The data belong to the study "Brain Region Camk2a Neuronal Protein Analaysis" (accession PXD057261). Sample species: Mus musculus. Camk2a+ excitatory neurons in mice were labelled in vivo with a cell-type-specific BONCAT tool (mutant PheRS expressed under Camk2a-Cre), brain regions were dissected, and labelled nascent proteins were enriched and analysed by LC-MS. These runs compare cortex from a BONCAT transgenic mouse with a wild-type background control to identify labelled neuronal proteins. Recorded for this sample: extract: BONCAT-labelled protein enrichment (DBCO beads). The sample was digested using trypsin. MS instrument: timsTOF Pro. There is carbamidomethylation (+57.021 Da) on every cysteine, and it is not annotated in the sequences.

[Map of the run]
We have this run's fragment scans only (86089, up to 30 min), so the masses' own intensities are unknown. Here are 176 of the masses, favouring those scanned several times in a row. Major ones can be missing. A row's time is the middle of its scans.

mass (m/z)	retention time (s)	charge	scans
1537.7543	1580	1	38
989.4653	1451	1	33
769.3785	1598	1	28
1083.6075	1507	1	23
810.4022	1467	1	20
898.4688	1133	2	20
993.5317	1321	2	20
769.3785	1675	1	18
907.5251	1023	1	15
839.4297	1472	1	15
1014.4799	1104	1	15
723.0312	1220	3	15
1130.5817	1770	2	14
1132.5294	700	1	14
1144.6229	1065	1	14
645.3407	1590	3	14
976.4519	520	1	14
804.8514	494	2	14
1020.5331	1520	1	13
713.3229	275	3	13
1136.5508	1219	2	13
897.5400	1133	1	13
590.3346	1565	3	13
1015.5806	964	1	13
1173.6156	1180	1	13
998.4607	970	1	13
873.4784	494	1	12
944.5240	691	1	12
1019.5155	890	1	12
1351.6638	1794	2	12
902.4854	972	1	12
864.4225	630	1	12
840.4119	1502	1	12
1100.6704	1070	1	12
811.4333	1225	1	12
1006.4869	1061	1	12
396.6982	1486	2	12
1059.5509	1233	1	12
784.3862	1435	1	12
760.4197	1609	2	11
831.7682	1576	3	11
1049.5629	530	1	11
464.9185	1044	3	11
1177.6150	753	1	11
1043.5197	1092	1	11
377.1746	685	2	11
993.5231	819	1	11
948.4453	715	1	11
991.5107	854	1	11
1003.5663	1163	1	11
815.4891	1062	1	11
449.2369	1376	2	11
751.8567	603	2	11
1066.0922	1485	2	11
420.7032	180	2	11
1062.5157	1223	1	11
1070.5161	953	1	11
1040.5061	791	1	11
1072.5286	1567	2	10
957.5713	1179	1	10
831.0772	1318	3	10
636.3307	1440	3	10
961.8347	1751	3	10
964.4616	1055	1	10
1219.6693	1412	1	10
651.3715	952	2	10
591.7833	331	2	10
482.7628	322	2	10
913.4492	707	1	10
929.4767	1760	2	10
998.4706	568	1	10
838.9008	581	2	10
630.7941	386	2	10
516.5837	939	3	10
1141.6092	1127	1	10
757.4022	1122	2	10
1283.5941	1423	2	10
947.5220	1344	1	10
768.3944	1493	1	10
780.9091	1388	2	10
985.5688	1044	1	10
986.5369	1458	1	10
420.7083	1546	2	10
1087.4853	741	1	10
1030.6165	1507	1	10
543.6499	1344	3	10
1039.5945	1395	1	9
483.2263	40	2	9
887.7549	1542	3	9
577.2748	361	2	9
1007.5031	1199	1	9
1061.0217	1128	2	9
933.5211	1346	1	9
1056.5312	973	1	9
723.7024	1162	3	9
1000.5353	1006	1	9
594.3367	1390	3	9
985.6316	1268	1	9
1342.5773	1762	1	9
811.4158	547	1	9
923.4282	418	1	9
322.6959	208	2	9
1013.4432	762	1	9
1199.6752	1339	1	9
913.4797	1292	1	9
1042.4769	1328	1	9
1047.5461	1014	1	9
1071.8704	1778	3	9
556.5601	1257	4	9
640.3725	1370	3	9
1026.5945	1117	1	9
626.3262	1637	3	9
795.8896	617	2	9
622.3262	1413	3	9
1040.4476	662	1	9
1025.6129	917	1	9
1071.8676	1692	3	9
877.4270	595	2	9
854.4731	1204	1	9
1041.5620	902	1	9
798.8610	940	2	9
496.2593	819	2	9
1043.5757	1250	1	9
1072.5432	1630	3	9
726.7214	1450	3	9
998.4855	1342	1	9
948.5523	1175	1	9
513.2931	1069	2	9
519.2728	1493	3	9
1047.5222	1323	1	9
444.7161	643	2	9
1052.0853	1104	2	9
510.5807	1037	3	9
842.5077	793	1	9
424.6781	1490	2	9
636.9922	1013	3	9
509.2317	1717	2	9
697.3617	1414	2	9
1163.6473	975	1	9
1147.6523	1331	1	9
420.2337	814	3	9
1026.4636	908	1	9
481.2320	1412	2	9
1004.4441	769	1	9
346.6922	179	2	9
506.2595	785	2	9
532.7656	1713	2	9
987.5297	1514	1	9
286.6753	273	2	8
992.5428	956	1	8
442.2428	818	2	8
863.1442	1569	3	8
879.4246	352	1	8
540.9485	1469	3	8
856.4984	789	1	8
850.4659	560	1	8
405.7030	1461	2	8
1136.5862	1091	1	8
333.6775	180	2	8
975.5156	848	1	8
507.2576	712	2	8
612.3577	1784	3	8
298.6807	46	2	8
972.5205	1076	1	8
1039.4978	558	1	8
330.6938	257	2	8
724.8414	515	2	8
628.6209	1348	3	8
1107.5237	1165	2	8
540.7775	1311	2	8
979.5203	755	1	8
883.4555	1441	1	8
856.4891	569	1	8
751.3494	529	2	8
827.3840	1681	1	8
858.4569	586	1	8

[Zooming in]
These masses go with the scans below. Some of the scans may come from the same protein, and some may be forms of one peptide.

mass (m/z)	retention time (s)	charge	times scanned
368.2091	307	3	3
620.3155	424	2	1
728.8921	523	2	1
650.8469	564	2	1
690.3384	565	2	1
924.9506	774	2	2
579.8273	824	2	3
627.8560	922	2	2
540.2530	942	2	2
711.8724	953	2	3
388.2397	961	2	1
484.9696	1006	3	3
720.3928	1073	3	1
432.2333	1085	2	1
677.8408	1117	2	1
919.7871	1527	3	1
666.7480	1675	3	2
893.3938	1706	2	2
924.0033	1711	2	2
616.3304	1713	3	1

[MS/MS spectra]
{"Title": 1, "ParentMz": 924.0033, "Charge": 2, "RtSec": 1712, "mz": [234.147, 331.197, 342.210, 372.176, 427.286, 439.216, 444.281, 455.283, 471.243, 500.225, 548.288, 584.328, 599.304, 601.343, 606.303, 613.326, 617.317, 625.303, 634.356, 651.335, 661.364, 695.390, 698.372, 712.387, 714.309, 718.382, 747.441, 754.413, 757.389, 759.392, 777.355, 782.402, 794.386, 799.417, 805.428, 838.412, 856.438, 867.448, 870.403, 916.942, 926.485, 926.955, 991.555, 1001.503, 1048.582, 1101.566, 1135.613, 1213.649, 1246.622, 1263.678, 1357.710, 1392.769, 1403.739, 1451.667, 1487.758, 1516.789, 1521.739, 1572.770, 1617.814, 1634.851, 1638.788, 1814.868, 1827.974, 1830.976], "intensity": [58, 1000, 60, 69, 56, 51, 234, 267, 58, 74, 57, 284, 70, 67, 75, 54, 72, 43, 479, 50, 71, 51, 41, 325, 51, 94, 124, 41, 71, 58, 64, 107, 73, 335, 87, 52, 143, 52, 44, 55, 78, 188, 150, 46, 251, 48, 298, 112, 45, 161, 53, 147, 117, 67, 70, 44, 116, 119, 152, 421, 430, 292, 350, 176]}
Annotated peaks: 234.147: y2 | 331.197: y3 | 372.176: IEE internal | 444.281: y4 | 455.283: b4 | 471.243: VIEE internal | 548.288: PFIW[Trp->Kynurenin] internal | 584.328: b5 | 617.317: y5-NH3 | 634.356: y5 | 712.387: b6 | 747.441: y6 | 782.402: b7-NH3 | 799.417: b7 | 856.438: b8 | 867.448: y15^2 | 991.555: y8 | 1048.582: y9 | 1135.613: y10 | 1213.649: b11 | 1246.622: y11-NH3 | 1263.678: y11 | 1403.739: b12 | 1516.789: b13 | 1521.739: y13 | 1617.814: y14-NH3 | 1634.851: y14
Proposed sequence: LVIEEQSGPFIW[Trp->Kynurenin]IPSK
Est. probability: 90%
Source protein: Disks large homolog 2 (Dlg2, Q91XM9)

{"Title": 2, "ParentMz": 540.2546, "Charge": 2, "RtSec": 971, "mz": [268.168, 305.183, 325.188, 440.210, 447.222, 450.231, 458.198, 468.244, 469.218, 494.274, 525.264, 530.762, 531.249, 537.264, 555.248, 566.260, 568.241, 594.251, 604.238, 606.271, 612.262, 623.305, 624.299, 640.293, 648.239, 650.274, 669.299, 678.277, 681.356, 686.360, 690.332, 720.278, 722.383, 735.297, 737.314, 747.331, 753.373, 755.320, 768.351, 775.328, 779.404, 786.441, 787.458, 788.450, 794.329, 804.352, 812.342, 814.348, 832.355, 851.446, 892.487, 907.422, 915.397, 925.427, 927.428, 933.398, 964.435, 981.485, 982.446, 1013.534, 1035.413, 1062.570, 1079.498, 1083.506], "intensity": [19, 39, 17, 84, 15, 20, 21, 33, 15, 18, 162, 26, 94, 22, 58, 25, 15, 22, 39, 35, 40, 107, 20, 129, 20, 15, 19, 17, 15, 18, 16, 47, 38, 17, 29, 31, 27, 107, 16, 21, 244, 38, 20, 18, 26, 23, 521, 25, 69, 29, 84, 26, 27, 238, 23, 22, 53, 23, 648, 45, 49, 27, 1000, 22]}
Annotated peaks: 268.168: b3 | 305.183: y3 | 325.188: b4 | 440.210: b5 | 450.231: y4-H2O | 468.244: y4 | 525.264: y5 | 531.249: prec-H2O^2 | 555.248: b6 | 594.251: b7-H2O | 612.262: b7 | 640.293: y6 | 737.314: y7-H2O | 747.331: a8 | 755.320: y7 | 775.328: b8 | 794.329: y8-H2O | 804.352: a9 | 812.342: y8 | 814.348: b9-H2O | 832.355: b9 | 907.422: y9-H2O | 915.397: b10-H2O | 925.427: y9 | 933.398: b10 | 964.435: y10-H2O | 982.446: y10 | 1079.498: prec
Proposed sequence: PGLGDDGYGTK
Est. probability: 99%
Source protein: Disks large homolog 2 (Dlg2, Q91XM9)

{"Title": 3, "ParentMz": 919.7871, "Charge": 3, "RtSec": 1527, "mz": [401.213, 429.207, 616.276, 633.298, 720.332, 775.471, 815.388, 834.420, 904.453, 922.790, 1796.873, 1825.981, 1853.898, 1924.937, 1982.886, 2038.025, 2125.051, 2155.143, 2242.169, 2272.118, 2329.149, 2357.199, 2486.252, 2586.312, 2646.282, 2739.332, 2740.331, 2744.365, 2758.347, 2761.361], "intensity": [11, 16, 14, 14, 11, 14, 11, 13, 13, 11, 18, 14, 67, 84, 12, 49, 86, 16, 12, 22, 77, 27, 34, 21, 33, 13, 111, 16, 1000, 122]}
Annotated peaks: 401.213: a5 | 429.207: b5 | 616.276: b7-NH3 | 633.298: b7 | 720.332: b8 | 775.471: y7 | 904.453: b10 | 1796.873: y17 | 1853.898: y18 | 1924.937: y19 | 1982.886: b21 | 2038.025: y20 | 2125.051: y21 | 2272.118: y22 | 2329.149: y23
Proposed sequence: GNSGLGFSIAGGTDNPHIGDDPGIFITK
Est. probability: 90%
Source protein: Disks large homolog 2 (Dlg2, Q91XM9)
Probably co-isolated: ICEDSSELLDSDALNRPLNIM[Oxidation]IPK, 3+, precursor 920.46. Ions: 1825.981: y16 | 2155.143: y19 | 2242.169: y20 | 2357.199: y21 | 2486.252: y22 | 2646.282: y23

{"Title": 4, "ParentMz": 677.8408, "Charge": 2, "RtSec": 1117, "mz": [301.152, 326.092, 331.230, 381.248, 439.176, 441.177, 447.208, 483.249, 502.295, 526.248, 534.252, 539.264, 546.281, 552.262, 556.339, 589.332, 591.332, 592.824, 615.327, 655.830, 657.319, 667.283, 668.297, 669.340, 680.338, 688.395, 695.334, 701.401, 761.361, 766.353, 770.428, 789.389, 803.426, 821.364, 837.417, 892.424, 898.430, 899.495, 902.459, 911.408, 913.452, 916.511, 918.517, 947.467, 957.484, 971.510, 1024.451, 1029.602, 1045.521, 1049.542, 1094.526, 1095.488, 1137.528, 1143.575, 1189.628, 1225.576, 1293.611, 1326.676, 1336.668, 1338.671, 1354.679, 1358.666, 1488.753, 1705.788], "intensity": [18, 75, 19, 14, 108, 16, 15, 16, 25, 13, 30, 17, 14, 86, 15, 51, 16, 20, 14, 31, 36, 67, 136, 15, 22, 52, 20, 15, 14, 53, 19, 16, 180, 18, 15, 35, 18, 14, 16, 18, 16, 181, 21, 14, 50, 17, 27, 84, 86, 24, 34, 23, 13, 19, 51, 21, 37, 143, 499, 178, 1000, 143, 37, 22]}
Annotated peaks: 326.092: b2 | 331.230: y3 | 439.176: b3 | 502.295: y5 | 534.252: b4-H2O | 552.262: b4 | 589.332: y6 | 667.283: b5 | 669.340: prec-NH3^2 | 688.395: y7 | 766.353: b6 | 803.426: y8 | 899.495: y9-NH3 | 916.511: y9 | 1024.451: b9 | 1029.602: y10 | 1095.488: b10 | 1189.628: y11 | 1354.679: prec
Proposed sequence: [Formyl]-HCILDVSGNAIK
Est. probability: 90%
Source protein: Disks large homolog 2 (Dlg2, Q91XM9) (or a close relative)

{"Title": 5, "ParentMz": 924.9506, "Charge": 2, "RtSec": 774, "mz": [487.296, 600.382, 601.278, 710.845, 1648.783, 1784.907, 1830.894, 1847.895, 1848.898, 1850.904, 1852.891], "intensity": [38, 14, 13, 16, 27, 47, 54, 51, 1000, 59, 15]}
Annotated peaks: 487.296: y4 | 600.382: y5 | 601.278: b6 | 710.845: y13^2 | 1648.783: y15 | 1848.898: prec
Proposed sequence: VTLDGDSEEM[Oxidation]GVIPSKR
Est. probability: 90%
Source protein: Disks large homolog 2 (Dlg2, Q91XM9)

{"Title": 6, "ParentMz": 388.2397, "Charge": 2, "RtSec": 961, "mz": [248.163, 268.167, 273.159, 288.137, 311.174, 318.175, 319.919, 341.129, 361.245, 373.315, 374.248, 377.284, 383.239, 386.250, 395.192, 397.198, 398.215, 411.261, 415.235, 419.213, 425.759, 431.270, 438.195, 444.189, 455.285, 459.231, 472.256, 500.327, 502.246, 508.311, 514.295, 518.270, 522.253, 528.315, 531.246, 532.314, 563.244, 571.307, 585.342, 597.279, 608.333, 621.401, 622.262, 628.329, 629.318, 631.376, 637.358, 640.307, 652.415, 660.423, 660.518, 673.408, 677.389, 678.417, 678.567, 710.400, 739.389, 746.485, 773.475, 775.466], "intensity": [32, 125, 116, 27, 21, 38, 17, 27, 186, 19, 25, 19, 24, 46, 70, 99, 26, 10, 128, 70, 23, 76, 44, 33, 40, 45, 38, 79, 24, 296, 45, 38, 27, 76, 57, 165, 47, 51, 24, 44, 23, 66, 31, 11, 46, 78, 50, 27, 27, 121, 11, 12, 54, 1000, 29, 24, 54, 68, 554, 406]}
Annotated peaks: 248.163: y2 | 268.167: b3 | 361.245: y3 | 415.235: b4 | 500.327: a5 | 508.311: y4 | 528.315: b5 | 621.401: y5 | 678.417: y6
Proposed sequence: PGIFITK
Est. probability: 95%
Source protein: Disks large homolog 2 (Dlg2, Q91XM9) (or a close relative)

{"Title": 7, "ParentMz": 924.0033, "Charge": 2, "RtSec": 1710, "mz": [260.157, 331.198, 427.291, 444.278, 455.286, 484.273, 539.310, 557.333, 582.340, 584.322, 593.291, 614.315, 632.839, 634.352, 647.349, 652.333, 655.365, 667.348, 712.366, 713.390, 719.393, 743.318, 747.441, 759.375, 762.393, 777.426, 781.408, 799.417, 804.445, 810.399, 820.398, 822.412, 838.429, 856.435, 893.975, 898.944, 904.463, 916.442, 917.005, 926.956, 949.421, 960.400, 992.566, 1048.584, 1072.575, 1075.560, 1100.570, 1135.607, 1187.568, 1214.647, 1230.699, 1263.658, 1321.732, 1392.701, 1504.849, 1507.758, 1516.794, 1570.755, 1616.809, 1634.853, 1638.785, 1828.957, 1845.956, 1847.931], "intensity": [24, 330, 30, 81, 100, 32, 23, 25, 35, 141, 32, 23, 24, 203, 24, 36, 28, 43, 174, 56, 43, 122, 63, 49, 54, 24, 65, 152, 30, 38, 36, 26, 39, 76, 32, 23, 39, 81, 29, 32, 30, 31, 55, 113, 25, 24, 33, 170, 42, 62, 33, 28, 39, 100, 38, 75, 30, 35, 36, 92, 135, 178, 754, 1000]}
Same precursor as scan 1 and at about the same time. The peaks in common include that scan's y3, y4, y5, y6, y9, y10, y11 and y14.
Annotated peaks: 331.198: y3 | 427.291: a4 | 444.278: y4 | 455.286: b4 | 584.322: b5 | 634.352: y5 | 747.441: y6 | 781.408: b7-H2O | 799.417: b7 | 838.429: b8-H2O | 856.435: b8 | 1048.584: y9 | 1100.570: b10 | 1135.607: y10 | 1263.658: y11 | 1392.701: y12 | 1516.794: b13 | 1616.809: y14-H2O | 1634.853: y14
Proposed sequence: LVIEEQSGPFIW[Trp->Kynurenin]IPSK
Est. probability: 90%
Source protein: Disks large homolog 2 (Dlg2, Q91XM9)

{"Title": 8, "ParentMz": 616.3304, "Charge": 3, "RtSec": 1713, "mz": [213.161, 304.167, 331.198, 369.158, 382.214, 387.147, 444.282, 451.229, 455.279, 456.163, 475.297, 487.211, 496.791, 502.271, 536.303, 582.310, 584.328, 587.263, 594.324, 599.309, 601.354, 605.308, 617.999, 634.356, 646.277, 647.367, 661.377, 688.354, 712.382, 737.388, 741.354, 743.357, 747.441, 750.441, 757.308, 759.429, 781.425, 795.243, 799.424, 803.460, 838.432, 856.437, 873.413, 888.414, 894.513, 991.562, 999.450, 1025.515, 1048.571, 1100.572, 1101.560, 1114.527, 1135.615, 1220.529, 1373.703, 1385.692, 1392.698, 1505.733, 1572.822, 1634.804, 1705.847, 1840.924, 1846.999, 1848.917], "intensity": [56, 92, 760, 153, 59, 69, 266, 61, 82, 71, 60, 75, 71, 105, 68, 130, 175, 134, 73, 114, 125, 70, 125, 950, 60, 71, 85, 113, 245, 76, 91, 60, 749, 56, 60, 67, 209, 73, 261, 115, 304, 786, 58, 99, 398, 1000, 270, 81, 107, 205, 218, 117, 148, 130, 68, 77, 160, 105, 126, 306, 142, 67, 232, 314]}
The same neutral mass as scan 1, at another charge and at about the same time. Shared peaks include that scan's b8, y3, y4, y5, y6, y8, y9 and y10.
Annotated peaks: 213.161: b2 | 304.167: IW[Trp->Kynurenin] internal | 331.198: y3 | 444.282: y4 | 455.279: b4 | 584.328: b5 | 634.356: y5 | 688.354: y12-NH3^2 | 712.382: b6 | 747.441: y6 | 799.424: b7 | 838.432: b8-H2O | 856.437: b8 | 894.513: y7 | 991.562: y8 | 1048.571: y9 | 1100.572: b10 | 1135.615: y10 | 1385.692: b12-H2O | 1392.698: y12 | 1846.999: prec
Proposed sequence: LVIEEQSGPFIW[Trp->Kynurenin]IPSK
Est. probability: 90%
Source protein: Disks large homolog 2 (Dlg2, Q91XM9)

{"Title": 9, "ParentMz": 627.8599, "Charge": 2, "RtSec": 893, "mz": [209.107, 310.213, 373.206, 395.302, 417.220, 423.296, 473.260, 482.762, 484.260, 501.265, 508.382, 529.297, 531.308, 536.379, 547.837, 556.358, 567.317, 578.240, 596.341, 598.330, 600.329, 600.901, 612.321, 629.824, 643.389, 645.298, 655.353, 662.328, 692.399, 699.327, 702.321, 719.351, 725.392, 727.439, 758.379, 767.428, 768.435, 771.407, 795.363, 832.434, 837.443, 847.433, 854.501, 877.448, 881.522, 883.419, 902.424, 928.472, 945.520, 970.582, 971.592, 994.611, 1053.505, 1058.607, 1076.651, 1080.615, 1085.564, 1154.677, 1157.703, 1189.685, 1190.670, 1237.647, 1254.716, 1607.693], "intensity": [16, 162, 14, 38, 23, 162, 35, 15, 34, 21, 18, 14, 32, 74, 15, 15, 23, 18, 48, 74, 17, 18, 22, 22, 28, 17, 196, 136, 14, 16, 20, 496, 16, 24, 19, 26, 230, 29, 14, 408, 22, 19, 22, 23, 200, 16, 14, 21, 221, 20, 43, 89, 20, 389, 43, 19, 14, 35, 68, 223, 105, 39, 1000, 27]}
Annotated peaks: 310.213: b3 | 395.302: a4 | 423.296: b4 | 473.260: y8^2 | 508.382: a5 | 536.379: b5 | 598.330: y5-CH4SO | 645.298: y5-NH3 | 655.353: y6-CH4SO | 662.328: y5 | 702.321: y6-NH3 | 719.351: y6 | 768.435: y7-CH4SO | 832.434: y7 | 881.522: y8-CH4SO | 945.520: y8 | 994.611: y9-CH4SO | 1058.607: y9 | 1080.615: b10 | 1254.716: prec
Proposed sequence: PVIILGPM[Oxidation]KDR
Est. probability: 85%
Alternative assignments: PVIILGP[Oxidation]MKDR (confidence 5%)
The doubt is over which residue is modified.
Source protein: Disks large homolog 2 (Dlg2, Q91XM9) (or a close relative)

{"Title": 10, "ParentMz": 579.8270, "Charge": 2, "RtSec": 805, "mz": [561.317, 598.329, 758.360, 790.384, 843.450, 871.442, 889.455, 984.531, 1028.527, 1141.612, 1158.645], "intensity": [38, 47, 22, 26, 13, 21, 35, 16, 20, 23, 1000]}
Annotated peaks: 561.317: y4 | 598.329: b5 | 758.360: b6 | 790.384: y6 | 843.450: a7 | 871.442: b7 | 889.455: y7 | 984.531: b8 | 1028.527: y8-NH3 | 1158.645: prec
Proposed sequence: LRVNDCILR
Est. probability: 99%
Source protein: Disks large homolog 2 (Dlg2, Q91XM9) (or a close relative)

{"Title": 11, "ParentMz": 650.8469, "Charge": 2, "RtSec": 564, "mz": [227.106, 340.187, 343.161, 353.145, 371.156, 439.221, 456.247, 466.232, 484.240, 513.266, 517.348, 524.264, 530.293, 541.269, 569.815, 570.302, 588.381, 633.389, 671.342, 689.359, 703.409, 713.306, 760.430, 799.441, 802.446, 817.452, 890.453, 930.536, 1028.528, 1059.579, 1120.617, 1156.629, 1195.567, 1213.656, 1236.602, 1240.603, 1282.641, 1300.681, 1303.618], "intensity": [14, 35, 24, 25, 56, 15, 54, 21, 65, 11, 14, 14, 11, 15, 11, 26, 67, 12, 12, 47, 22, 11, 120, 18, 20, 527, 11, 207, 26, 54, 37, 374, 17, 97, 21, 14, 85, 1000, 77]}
Annotated peaks: 340.187: PEL internal | 343.161: a4 | 353.145: b4-H2O | 371.156: b4 | 456.247: a5 | 466.232: b5-H2O | 484.240: b5 | 517.348: y4 | 530.293: y10^2 | 569.815: y11-H2O^2 | 570.302: y11-NH3^2 | 588.381: y5 | 703.409: y6 | 713.306: b8 | 760.430: y7 | 799.441: y8-H2O | 817.452: y8 | 930.536: y9 | 1059.579: y10 | 1156.629: y11 | 1213.656: y12 | 1300.681: prec
Proposed sequence: SGPELGGDATIRK
Est. probability: 99%
Source protein: Mineralization regulator ANKH (Ankh, Q9JHZ2)

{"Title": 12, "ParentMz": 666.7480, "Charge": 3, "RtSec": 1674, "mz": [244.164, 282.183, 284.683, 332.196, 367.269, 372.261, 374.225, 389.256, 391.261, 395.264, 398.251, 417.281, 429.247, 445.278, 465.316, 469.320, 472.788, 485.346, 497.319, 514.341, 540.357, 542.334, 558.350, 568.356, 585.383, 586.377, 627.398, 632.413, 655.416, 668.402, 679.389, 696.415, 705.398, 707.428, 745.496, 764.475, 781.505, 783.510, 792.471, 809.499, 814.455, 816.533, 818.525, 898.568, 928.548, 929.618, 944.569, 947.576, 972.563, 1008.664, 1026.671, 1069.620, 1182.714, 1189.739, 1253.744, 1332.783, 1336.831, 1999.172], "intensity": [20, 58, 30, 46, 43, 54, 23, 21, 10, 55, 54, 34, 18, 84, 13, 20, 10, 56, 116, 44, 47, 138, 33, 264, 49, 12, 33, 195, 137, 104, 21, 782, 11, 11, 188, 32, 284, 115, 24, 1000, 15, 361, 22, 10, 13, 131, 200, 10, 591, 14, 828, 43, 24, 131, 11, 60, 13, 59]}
Annotated peaks: 244.164: y2 | 282.183: PIA internal | 284.683: b5^2 | 332.196: AIF internal | 372.261: y3 | 389.256: FIK internal | 395.264: PIAI internal | 398.251: b3 | 445.278: IAIF internal | 465.316: y8^2 | 485.346: y4 | 497.319: b4 | 542.334: PIAIF internal | 568.356: b5 | 632.413: y5 | 655.416: PIAIFI internal | 679.389: b6-NH3 | 696.415: b6 | 707.428: y12-NH3^2 | 745.496: y6 | 781.505: a7 | 792.471: b7-NH3 | 809.499: b7 | 816.533: y7 | 929.618: y8 | 944.569: a8 | 972.563: b8 | 1026.671: y9 | 1069.620: b9 | 1189.739: y10 | 1253.744: b11
Proposed sequence: RLQVAQLYPIAIFIKPK
Est. probability: 99%
Source protein: Disks large homolog 2 (Dlg2, Q91XM9)

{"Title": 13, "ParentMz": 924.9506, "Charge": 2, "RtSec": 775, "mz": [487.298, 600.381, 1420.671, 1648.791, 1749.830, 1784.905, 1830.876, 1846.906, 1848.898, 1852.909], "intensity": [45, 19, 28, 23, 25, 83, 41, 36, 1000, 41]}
The same precursor as scan 5 and at about the same time. Shared peaks include that scan's y4, y5 and y15.
Annotated peaks: 487.298: y4 | 600.381: y5 | 1420.671: y13 | 1648.791: y15 | 1749.830: y16 | 1848.898: prec
Proposed sequence: VTLDGDSEEM[Oxidation]GVIPSKR
Est. probability: 90%
Source protein: Disks large homolog 2 (Dlg2, Q91XM9)

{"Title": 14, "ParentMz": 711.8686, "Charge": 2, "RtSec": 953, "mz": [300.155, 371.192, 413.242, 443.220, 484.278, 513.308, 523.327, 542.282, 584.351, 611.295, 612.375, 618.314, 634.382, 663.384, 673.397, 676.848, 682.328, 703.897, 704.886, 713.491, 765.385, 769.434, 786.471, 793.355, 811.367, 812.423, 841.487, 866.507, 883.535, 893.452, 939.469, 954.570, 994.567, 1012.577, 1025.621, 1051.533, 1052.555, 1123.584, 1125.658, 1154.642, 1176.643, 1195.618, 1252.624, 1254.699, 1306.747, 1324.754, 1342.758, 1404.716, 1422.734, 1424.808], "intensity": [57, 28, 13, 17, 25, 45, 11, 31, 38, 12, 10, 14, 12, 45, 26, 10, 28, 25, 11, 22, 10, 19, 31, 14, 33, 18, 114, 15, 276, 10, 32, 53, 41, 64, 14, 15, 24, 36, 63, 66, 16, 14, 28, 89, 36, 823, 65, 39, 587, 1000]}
Annotated peaks: 300.155: b3 | 371.192: b4 | 484.278: b5 | 513.308: y5-H3PO4 | 584.351: y6-H3PO4 | 611.295: y5 | 612.375: b6 | 618.314: y11-NH3^2 | 682.328: y6 | 793.355: y7-H2O | 811.367: y7 | 841.487: y8-H3PO4 | 939.469: y8 | 954.570: y9-H3PO4 | 1025.621: y10-H3PO4 | 1052.555: y9 | 1123.584: y10 | 1154.642: y11-H3PO4 | 1252.624: y11 | 1422.734: prec
Proposed sequence: AVEALKEAGS[Phospho]IVR
Est. probability: 90%
Source protein: Disks large homolog 2 (Dlg2, Q91XM9) (or a close relative)

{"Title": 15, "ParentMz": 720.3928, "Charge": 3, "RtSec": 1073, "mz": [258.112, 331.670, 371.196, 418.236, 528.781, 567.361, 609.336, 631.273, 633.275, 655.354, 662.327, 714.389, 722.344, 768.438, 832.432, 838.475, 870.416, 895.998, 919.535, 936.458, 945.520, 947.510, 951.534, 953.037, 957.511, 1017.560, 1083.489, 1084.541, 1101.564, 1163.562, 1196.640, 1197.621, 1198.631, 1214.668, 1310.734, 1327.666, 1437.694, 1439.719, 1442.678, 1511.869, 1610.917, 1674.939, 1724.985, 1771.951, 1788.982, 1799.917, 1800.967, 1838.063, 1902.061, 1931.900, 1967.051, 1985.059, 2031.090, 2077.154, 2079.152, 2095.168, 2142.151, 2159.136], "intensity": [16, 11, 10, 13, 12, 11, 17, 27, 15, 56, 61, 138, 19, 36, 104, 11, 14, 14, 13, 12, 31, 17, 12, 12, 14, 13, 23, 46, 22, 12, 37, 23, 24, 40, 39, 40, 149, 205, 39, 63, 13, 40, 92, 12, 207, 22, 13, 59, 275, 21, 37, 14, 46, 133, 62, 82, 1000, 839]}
Relative to scan 9, the neutral mass is about 904.45 Da heavier. The peaks in common include scan 9's y5, y7 and y8. Moved by the same mass: scan 9's b3 to 1214.668 (b10 here), b10 to 1985.059 (b17 here).
Annotated peaks: 258.112: b2 | 331.670: y5^2 | 371.196: b3 | 418.236: y3 | 631.273: b5-NH3 | 655.354: b11-H2O^2 | 662.327: y5 | 714.389: prec-H2O^3 | 768.438: y7-CH4SO | 832.432: y7 | 919.535: y16-CH4SO^2 | 945.520: y8 | 951.534: y16^2 | 1084.541: b9-NH3 | 1101.564: b9 | 1196.640: b10-H2O | 1197.621: b10-NH3 | 1198.631: b10-NH3 isotope | 1214.668: b10 | 1310.734: b11-NH3 | 1511.869: y13 | 1674.939: y14 | 1724.985: y15-CH4SO | 1771.951: y15-NH3 | 1788.982: y15 | 1838.063: y16-CH4SO | 1902.061: y16 | 1967.051: b17-H2O | 1985.059: b17 | 2031.090: y17
Proposed sequence: QEINYTRPVIILGPM[Oxidation]KDR
Est. probability: 99%
Source protein: Disks large homolog 2 (Dlg2, Q91XM9)

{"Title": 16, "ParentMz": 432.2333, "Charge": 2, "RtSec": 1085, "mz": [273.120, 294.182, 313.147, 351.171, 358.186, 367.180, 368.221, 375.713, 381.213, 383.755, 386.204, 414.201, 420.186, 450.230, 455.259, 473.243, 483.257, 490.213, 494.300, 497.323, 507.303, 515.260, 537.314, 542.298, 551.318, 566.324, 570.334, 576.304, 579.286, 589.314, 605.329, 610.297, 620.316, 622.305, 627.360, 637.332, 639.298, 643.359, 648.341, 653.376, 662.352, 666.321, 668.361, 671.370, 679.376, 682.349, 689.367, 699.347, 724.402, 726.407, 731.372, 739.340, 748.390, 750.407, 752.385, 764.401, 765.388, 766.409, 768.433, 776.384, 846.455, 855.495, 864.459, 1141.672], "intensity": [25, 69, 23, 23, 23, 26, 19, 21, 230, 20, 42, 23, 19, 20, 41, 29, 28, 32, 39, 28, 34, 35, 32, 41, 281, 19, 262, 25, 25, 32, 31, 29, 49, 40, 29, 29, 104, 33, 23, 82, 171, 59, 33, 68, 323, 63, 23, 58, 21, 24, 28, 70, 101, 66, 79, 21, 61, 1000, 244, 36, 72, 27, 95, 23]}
Annotated peaks: 273.120: SQG internal | 294.182: y2 | 313.147: b3 | 381.213: y3 | 386.204: SQGL internal | 455.259: a5 | 483.257: b5 | 494.300: y4 | 551.318: y5 | 662.352: y6-NH3 | 679.376: y6 | 699.347: b7-H2O | 748.390: y7-H2O | 766.409: y7
Proposed sequence: PSQGLSFK
Est. probability: 99%
Source protein: Disks large homolog 2 (Dlg2, Q91XM9)

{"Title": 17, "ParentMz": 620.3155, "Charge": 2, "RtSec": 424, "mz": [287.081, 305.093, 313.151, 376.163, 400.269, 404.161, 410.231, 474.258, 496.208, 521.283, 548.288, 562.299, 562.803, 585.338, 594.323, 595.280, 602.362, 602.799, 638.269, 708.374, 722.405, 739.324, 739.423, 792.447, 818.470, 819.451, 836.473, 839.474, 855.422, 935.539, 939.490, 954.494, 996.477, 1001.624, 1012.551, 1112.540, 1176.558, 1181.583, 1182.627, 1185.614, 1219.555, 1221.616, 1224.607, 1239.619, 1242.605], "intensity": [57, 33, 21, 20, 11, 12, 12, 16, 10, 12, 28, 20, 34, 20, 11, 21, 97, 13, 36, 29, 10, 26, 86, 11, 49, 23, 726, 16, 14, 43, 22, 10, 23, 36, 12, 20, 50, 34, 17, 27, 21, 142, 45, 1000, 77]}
Annotated peaks: 287.081: b3-H2O | 305.093: b3 | 376.163: a4 | 400.269: y3 | 404.161: b4 | 410.231: y7-NH3^2 | 548.288: y9^2 | 585.338: y5-NH3 | 602.362: y5 | 638.269: b6 | 722.405: y6-NH3 | 739.324: b7 | 739.423: y6 | 818.470: y7-H2O | 819.451: y7-NH3 | 836.473: y7 | 935.539: y8 | 996.477: b9 | 1182.627: y10
Proposed sequence: GSCVPHTTRPK
Est. probability: 99%
Source protein: Disks large homolog 2 (Dlg2, Q91XM9) (or a close relative)

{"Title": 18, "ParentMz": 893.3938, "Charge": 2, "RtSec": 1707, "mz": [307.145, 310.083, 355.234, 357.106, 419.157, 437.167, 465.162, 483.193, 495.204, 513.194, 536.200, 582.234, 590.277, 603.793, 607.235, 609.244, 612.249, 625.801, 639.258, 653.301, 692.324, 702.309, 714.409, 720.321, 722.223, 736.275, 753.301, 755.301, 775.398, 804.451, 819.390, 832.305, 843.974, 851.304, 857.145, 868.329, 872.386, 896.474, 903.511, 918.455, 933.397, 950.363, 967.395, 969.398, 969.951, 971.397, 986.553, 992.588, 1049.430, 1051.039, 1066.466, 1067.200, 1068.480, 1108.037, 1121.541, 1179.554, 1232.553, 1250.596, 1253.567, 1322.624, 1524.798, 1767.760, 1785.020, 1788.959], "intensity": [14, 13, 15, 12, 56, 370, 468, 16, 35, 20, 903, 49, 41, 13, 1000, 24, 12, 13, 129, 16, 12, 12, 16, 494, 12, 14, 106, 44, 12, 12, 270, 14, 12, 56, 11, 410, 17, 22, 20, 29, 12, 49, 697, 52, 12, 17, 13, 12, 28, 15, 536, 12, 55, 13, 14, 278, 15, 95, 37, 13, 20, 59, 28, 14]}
Annotated peaks: none
Proposed sequence: unassigned

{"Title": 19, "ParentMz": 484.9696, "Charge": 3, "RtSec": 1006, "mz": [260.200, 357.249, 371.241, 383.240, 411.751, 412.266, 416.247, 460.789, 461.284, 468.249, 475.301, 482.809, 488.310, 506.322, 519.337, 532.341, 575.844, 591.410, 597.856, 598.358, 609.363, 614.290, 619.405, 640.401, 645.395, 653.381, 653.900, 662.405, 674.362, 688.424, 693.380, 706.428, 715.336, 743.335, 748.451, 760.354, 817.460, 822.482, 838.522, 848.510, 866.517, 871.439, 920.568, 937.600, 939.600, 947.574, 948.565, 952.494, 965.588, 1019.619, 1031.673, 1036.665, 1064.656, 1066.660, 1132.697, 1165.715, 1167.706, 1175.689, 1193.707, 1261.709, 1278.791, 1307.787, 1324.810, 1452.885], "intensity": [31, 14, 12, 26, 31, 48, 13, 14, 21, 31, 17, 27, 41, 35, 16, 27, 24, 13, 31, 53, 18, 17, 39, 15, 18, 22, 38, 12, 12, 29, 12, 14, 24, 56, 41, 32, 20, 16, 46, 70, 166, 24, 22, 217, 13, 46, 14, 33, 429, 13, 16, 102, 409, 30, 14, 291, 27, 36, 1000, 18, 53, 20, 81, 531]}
Annotated peaks: 260.200: y2 | 383.240: b6^2 | 488.310: y4 | 506.322: b4-NH3 | 619.405: b5-NH3 | 645.395: b11-NH3^2 | 653.900: b11^2 | 688.424: y6 | 748.451: b6-NH3 | 817.460: y7 | 838.522: a7 | 848.510: b7-H2O | 866.517: b7 | 937.600: a8 | 947.574: b8-H2O | 948.565: b8-NH3 | 965.588: b8 | 1036.665: a9 | 1064.656: b9 | 1175.689: b10-H2O | 1193.707: b10 | 1278.791: y11-H2O | 1452.885: prec
Proposed sequence: RRPILETVVEIK
Est. probability: 99%
Source protein: Disks large homolog 2 (Dlg2, Q91XM9)

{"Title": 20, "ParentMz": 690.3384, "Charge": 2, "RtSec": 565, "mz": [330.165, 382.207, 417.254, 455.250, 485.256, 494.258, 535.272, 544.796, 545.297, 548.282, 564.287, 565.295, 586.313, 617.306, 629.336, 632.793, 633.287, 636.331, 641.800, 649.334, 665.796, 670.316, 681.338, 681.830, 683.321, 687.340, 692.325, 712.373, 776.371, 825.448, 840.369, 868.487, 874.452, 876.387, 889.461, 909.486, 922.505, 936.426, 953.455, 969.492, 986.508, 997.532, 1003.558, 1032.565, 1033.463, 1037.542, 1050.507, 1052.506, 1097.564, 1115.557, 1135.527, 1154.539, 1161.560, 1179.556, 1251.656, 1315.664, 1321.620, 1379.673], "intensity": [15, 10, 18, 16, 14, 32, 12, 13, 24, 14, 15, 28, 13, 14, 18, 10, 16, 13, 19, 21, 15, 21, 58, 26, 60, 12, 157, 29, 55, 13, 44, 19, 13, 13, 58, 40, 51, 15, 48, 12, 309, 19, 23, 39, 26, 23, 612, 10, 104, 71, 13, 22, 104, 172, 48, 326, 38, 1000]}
Annotated peaks: 330.165: b3 | 417.254: y3 | 564.287: y4 | 629.336: y5-CH4SO | 681.338: prec-H2O^2 | 681.830: prec-NH3^2 | 687.340: b6 | 776.371: y6-CH4SO | 840.369: y6 | 889.461: y7-CH4SO | 936.426: y7-NH3 | 953.455: y7 | 986.508: y8-CH4SO | 1033.463: y8-NH3 | 1050.507: y8 | 1115.557: y9-CH4SO | 1179.556: y9 | 1379.673: prec
Proposed sequence: SLEPLM[Oxidation]EM[Oxidation]NKR
Est. probability: 99%
Source protein: Disks large homolog 2 (Dlg2, Q91XM9)

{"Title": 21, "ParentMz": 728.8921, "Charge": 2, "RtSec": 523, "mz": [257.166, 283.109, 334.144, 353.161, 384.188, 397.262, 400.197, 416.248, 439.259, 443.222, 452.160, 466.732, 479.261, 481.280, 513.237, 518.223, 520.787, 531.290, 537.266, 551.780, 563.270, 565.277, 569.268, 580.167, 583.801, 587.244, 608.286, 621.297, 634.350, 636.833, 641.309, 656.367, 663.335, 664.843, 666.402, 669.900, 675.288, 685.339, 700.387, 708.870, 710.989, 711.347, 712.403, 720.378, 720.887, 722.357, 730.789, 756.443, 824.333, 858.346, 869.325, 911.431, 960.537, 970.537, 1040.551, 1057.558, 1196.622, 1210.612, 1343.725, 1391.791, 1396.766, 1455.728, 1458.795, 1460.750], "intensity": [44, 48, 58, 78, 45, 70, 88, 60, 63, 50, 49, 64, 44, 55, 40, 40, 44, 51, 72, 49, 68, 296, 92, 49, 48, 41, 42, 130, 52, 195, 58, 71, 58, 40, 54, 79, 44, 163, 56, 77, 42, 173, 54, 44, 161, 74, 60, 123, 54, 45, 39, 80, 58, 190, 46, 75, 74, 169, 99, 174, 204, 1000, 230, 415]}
Annotated peaks: 397.262: y3 | 636.833: y12^2 | 656.367: y6 | 663.335: y13-H2O^2 | 720.378: prec-NH3^2 | 970.537: y9 | 1040.551: y10-NH3 | 1057.558: y10
Proposed sequence: LANTSNTVTSAHIK
Est. probability: 80%
Source protein: Mineralization regulator ANKH (Ankh, Q9JHZ2), if the peptide is right

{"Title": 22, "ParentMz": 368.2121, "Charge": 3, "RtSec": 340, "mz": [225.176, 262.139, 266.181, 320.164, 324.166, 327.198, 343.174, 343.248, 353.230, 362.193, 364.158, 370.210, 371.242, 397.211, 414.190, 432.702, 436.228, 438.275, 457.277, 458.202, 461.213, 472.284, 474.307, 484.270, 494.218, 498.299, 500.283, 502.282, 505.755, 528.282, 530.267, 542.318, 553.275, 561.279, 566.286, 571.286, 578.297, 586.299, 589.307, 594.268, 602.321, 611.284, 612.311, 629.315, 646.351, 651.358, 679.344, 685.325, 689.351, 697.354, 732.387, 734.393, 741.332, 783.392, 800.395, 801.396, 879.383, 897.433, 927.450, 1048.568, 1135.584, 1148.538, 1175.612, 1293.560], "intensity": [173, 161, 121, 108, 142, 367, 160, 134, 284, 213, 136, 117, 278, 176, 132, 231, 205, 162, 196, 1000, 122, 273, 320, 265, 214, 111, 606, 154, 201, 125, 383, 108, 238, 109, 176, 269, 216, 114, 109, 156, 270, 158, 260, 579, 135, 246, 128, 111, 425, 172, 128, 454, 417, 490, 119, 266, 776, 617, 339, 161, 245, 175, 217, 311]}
Annotated peaks: 343.248: a3 | 353.230: b3-H2O | 371.242: b3 | 457.277: y4-NH3 | 474.307: y4 | 500.283: b4 | 612.311: b5-NH3 | 629.315: b5 | 732.387: y6
Proposed sequence: RLTEEQAKK
Est. probability: 80%
Source protein: Disks large homolog 2 (Dlg2, Q91XM9), if the peptide is right

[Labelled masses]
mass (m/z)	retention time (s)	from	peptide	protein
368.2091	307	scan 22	RLTEEQAKK (uncertain)	Dlg2, if the peptide is right
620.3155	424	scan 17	GSCVPHTTRPK	Dlg2 (or a close relative)
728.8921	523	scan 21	LANTSNTVTSAHIK (uncertain)	Ankh, if the peptide is right
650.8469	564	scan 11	SGPELGGDATIRK	Ankh
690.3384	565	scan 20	SLEPLM[Oxidation]EM[Oxidation]NKR	Dlg2
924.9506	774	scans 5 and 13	VTLDGDSEEM[Oxidation]GVIPSKR	Dlg2
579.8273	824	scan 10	LRVNDCILR	Dlg2 (or a close relative)
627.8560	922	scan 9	PVIILGPM[Oxidation]KDR (site uncertain)	Dlg2 (or a close relative)
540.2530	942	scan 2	PGLGDDGYGTK	Dlg2
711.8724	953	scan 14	AVEALKEAGS[Phospho]IVR	Dlg2 (or a close relative)
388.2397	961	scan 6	PGIFITK	Dlg2 (or a close relative)
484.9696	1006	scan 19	RRPILETVVEIK	Dlg2
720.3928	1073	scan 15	QEINYTRPVIILGPM[Oxidation]KDR	Dlg2
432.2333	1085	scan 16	PSQGLSFK	Dlg2
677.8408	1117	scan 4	[Formyl]-HCILDVSGNAIK	Dlg2 (or a close relative)
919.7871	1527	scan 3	GNSGLGFSIAGGTDNPHIGDDPGIFITK	Dlg2
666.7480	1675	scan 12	RLQVAQLYPIAIFIKPK	Dlg2
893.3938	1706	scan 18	unlabelled	-
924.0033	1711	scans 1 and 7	LVIEEQSGPFIW[Trp->Kynurenin]IPSK	Dlg2
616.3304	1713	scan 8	LVIEEQSGPFIW[Trp->Kynurenin]IPSK	Dlg2

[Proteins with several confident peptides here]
- Scans 1, 2, 3, 4, 5, 6, 7, 8, 9, 10, 12, 13, 14, 15, 16, 17, 19 and 20: 15 peptides of Disks large homolog 2 (Dlg2, Q91XM9). These scans cover residues 104-131, 144-152, 166-178, 184-195, 556-563, 584-600, 629-639, 657-674, 688-698, 753-792 and 834-849 of its 852 residues. 6 of the peptides could also come from a close relative. Scan 22 may belong here too.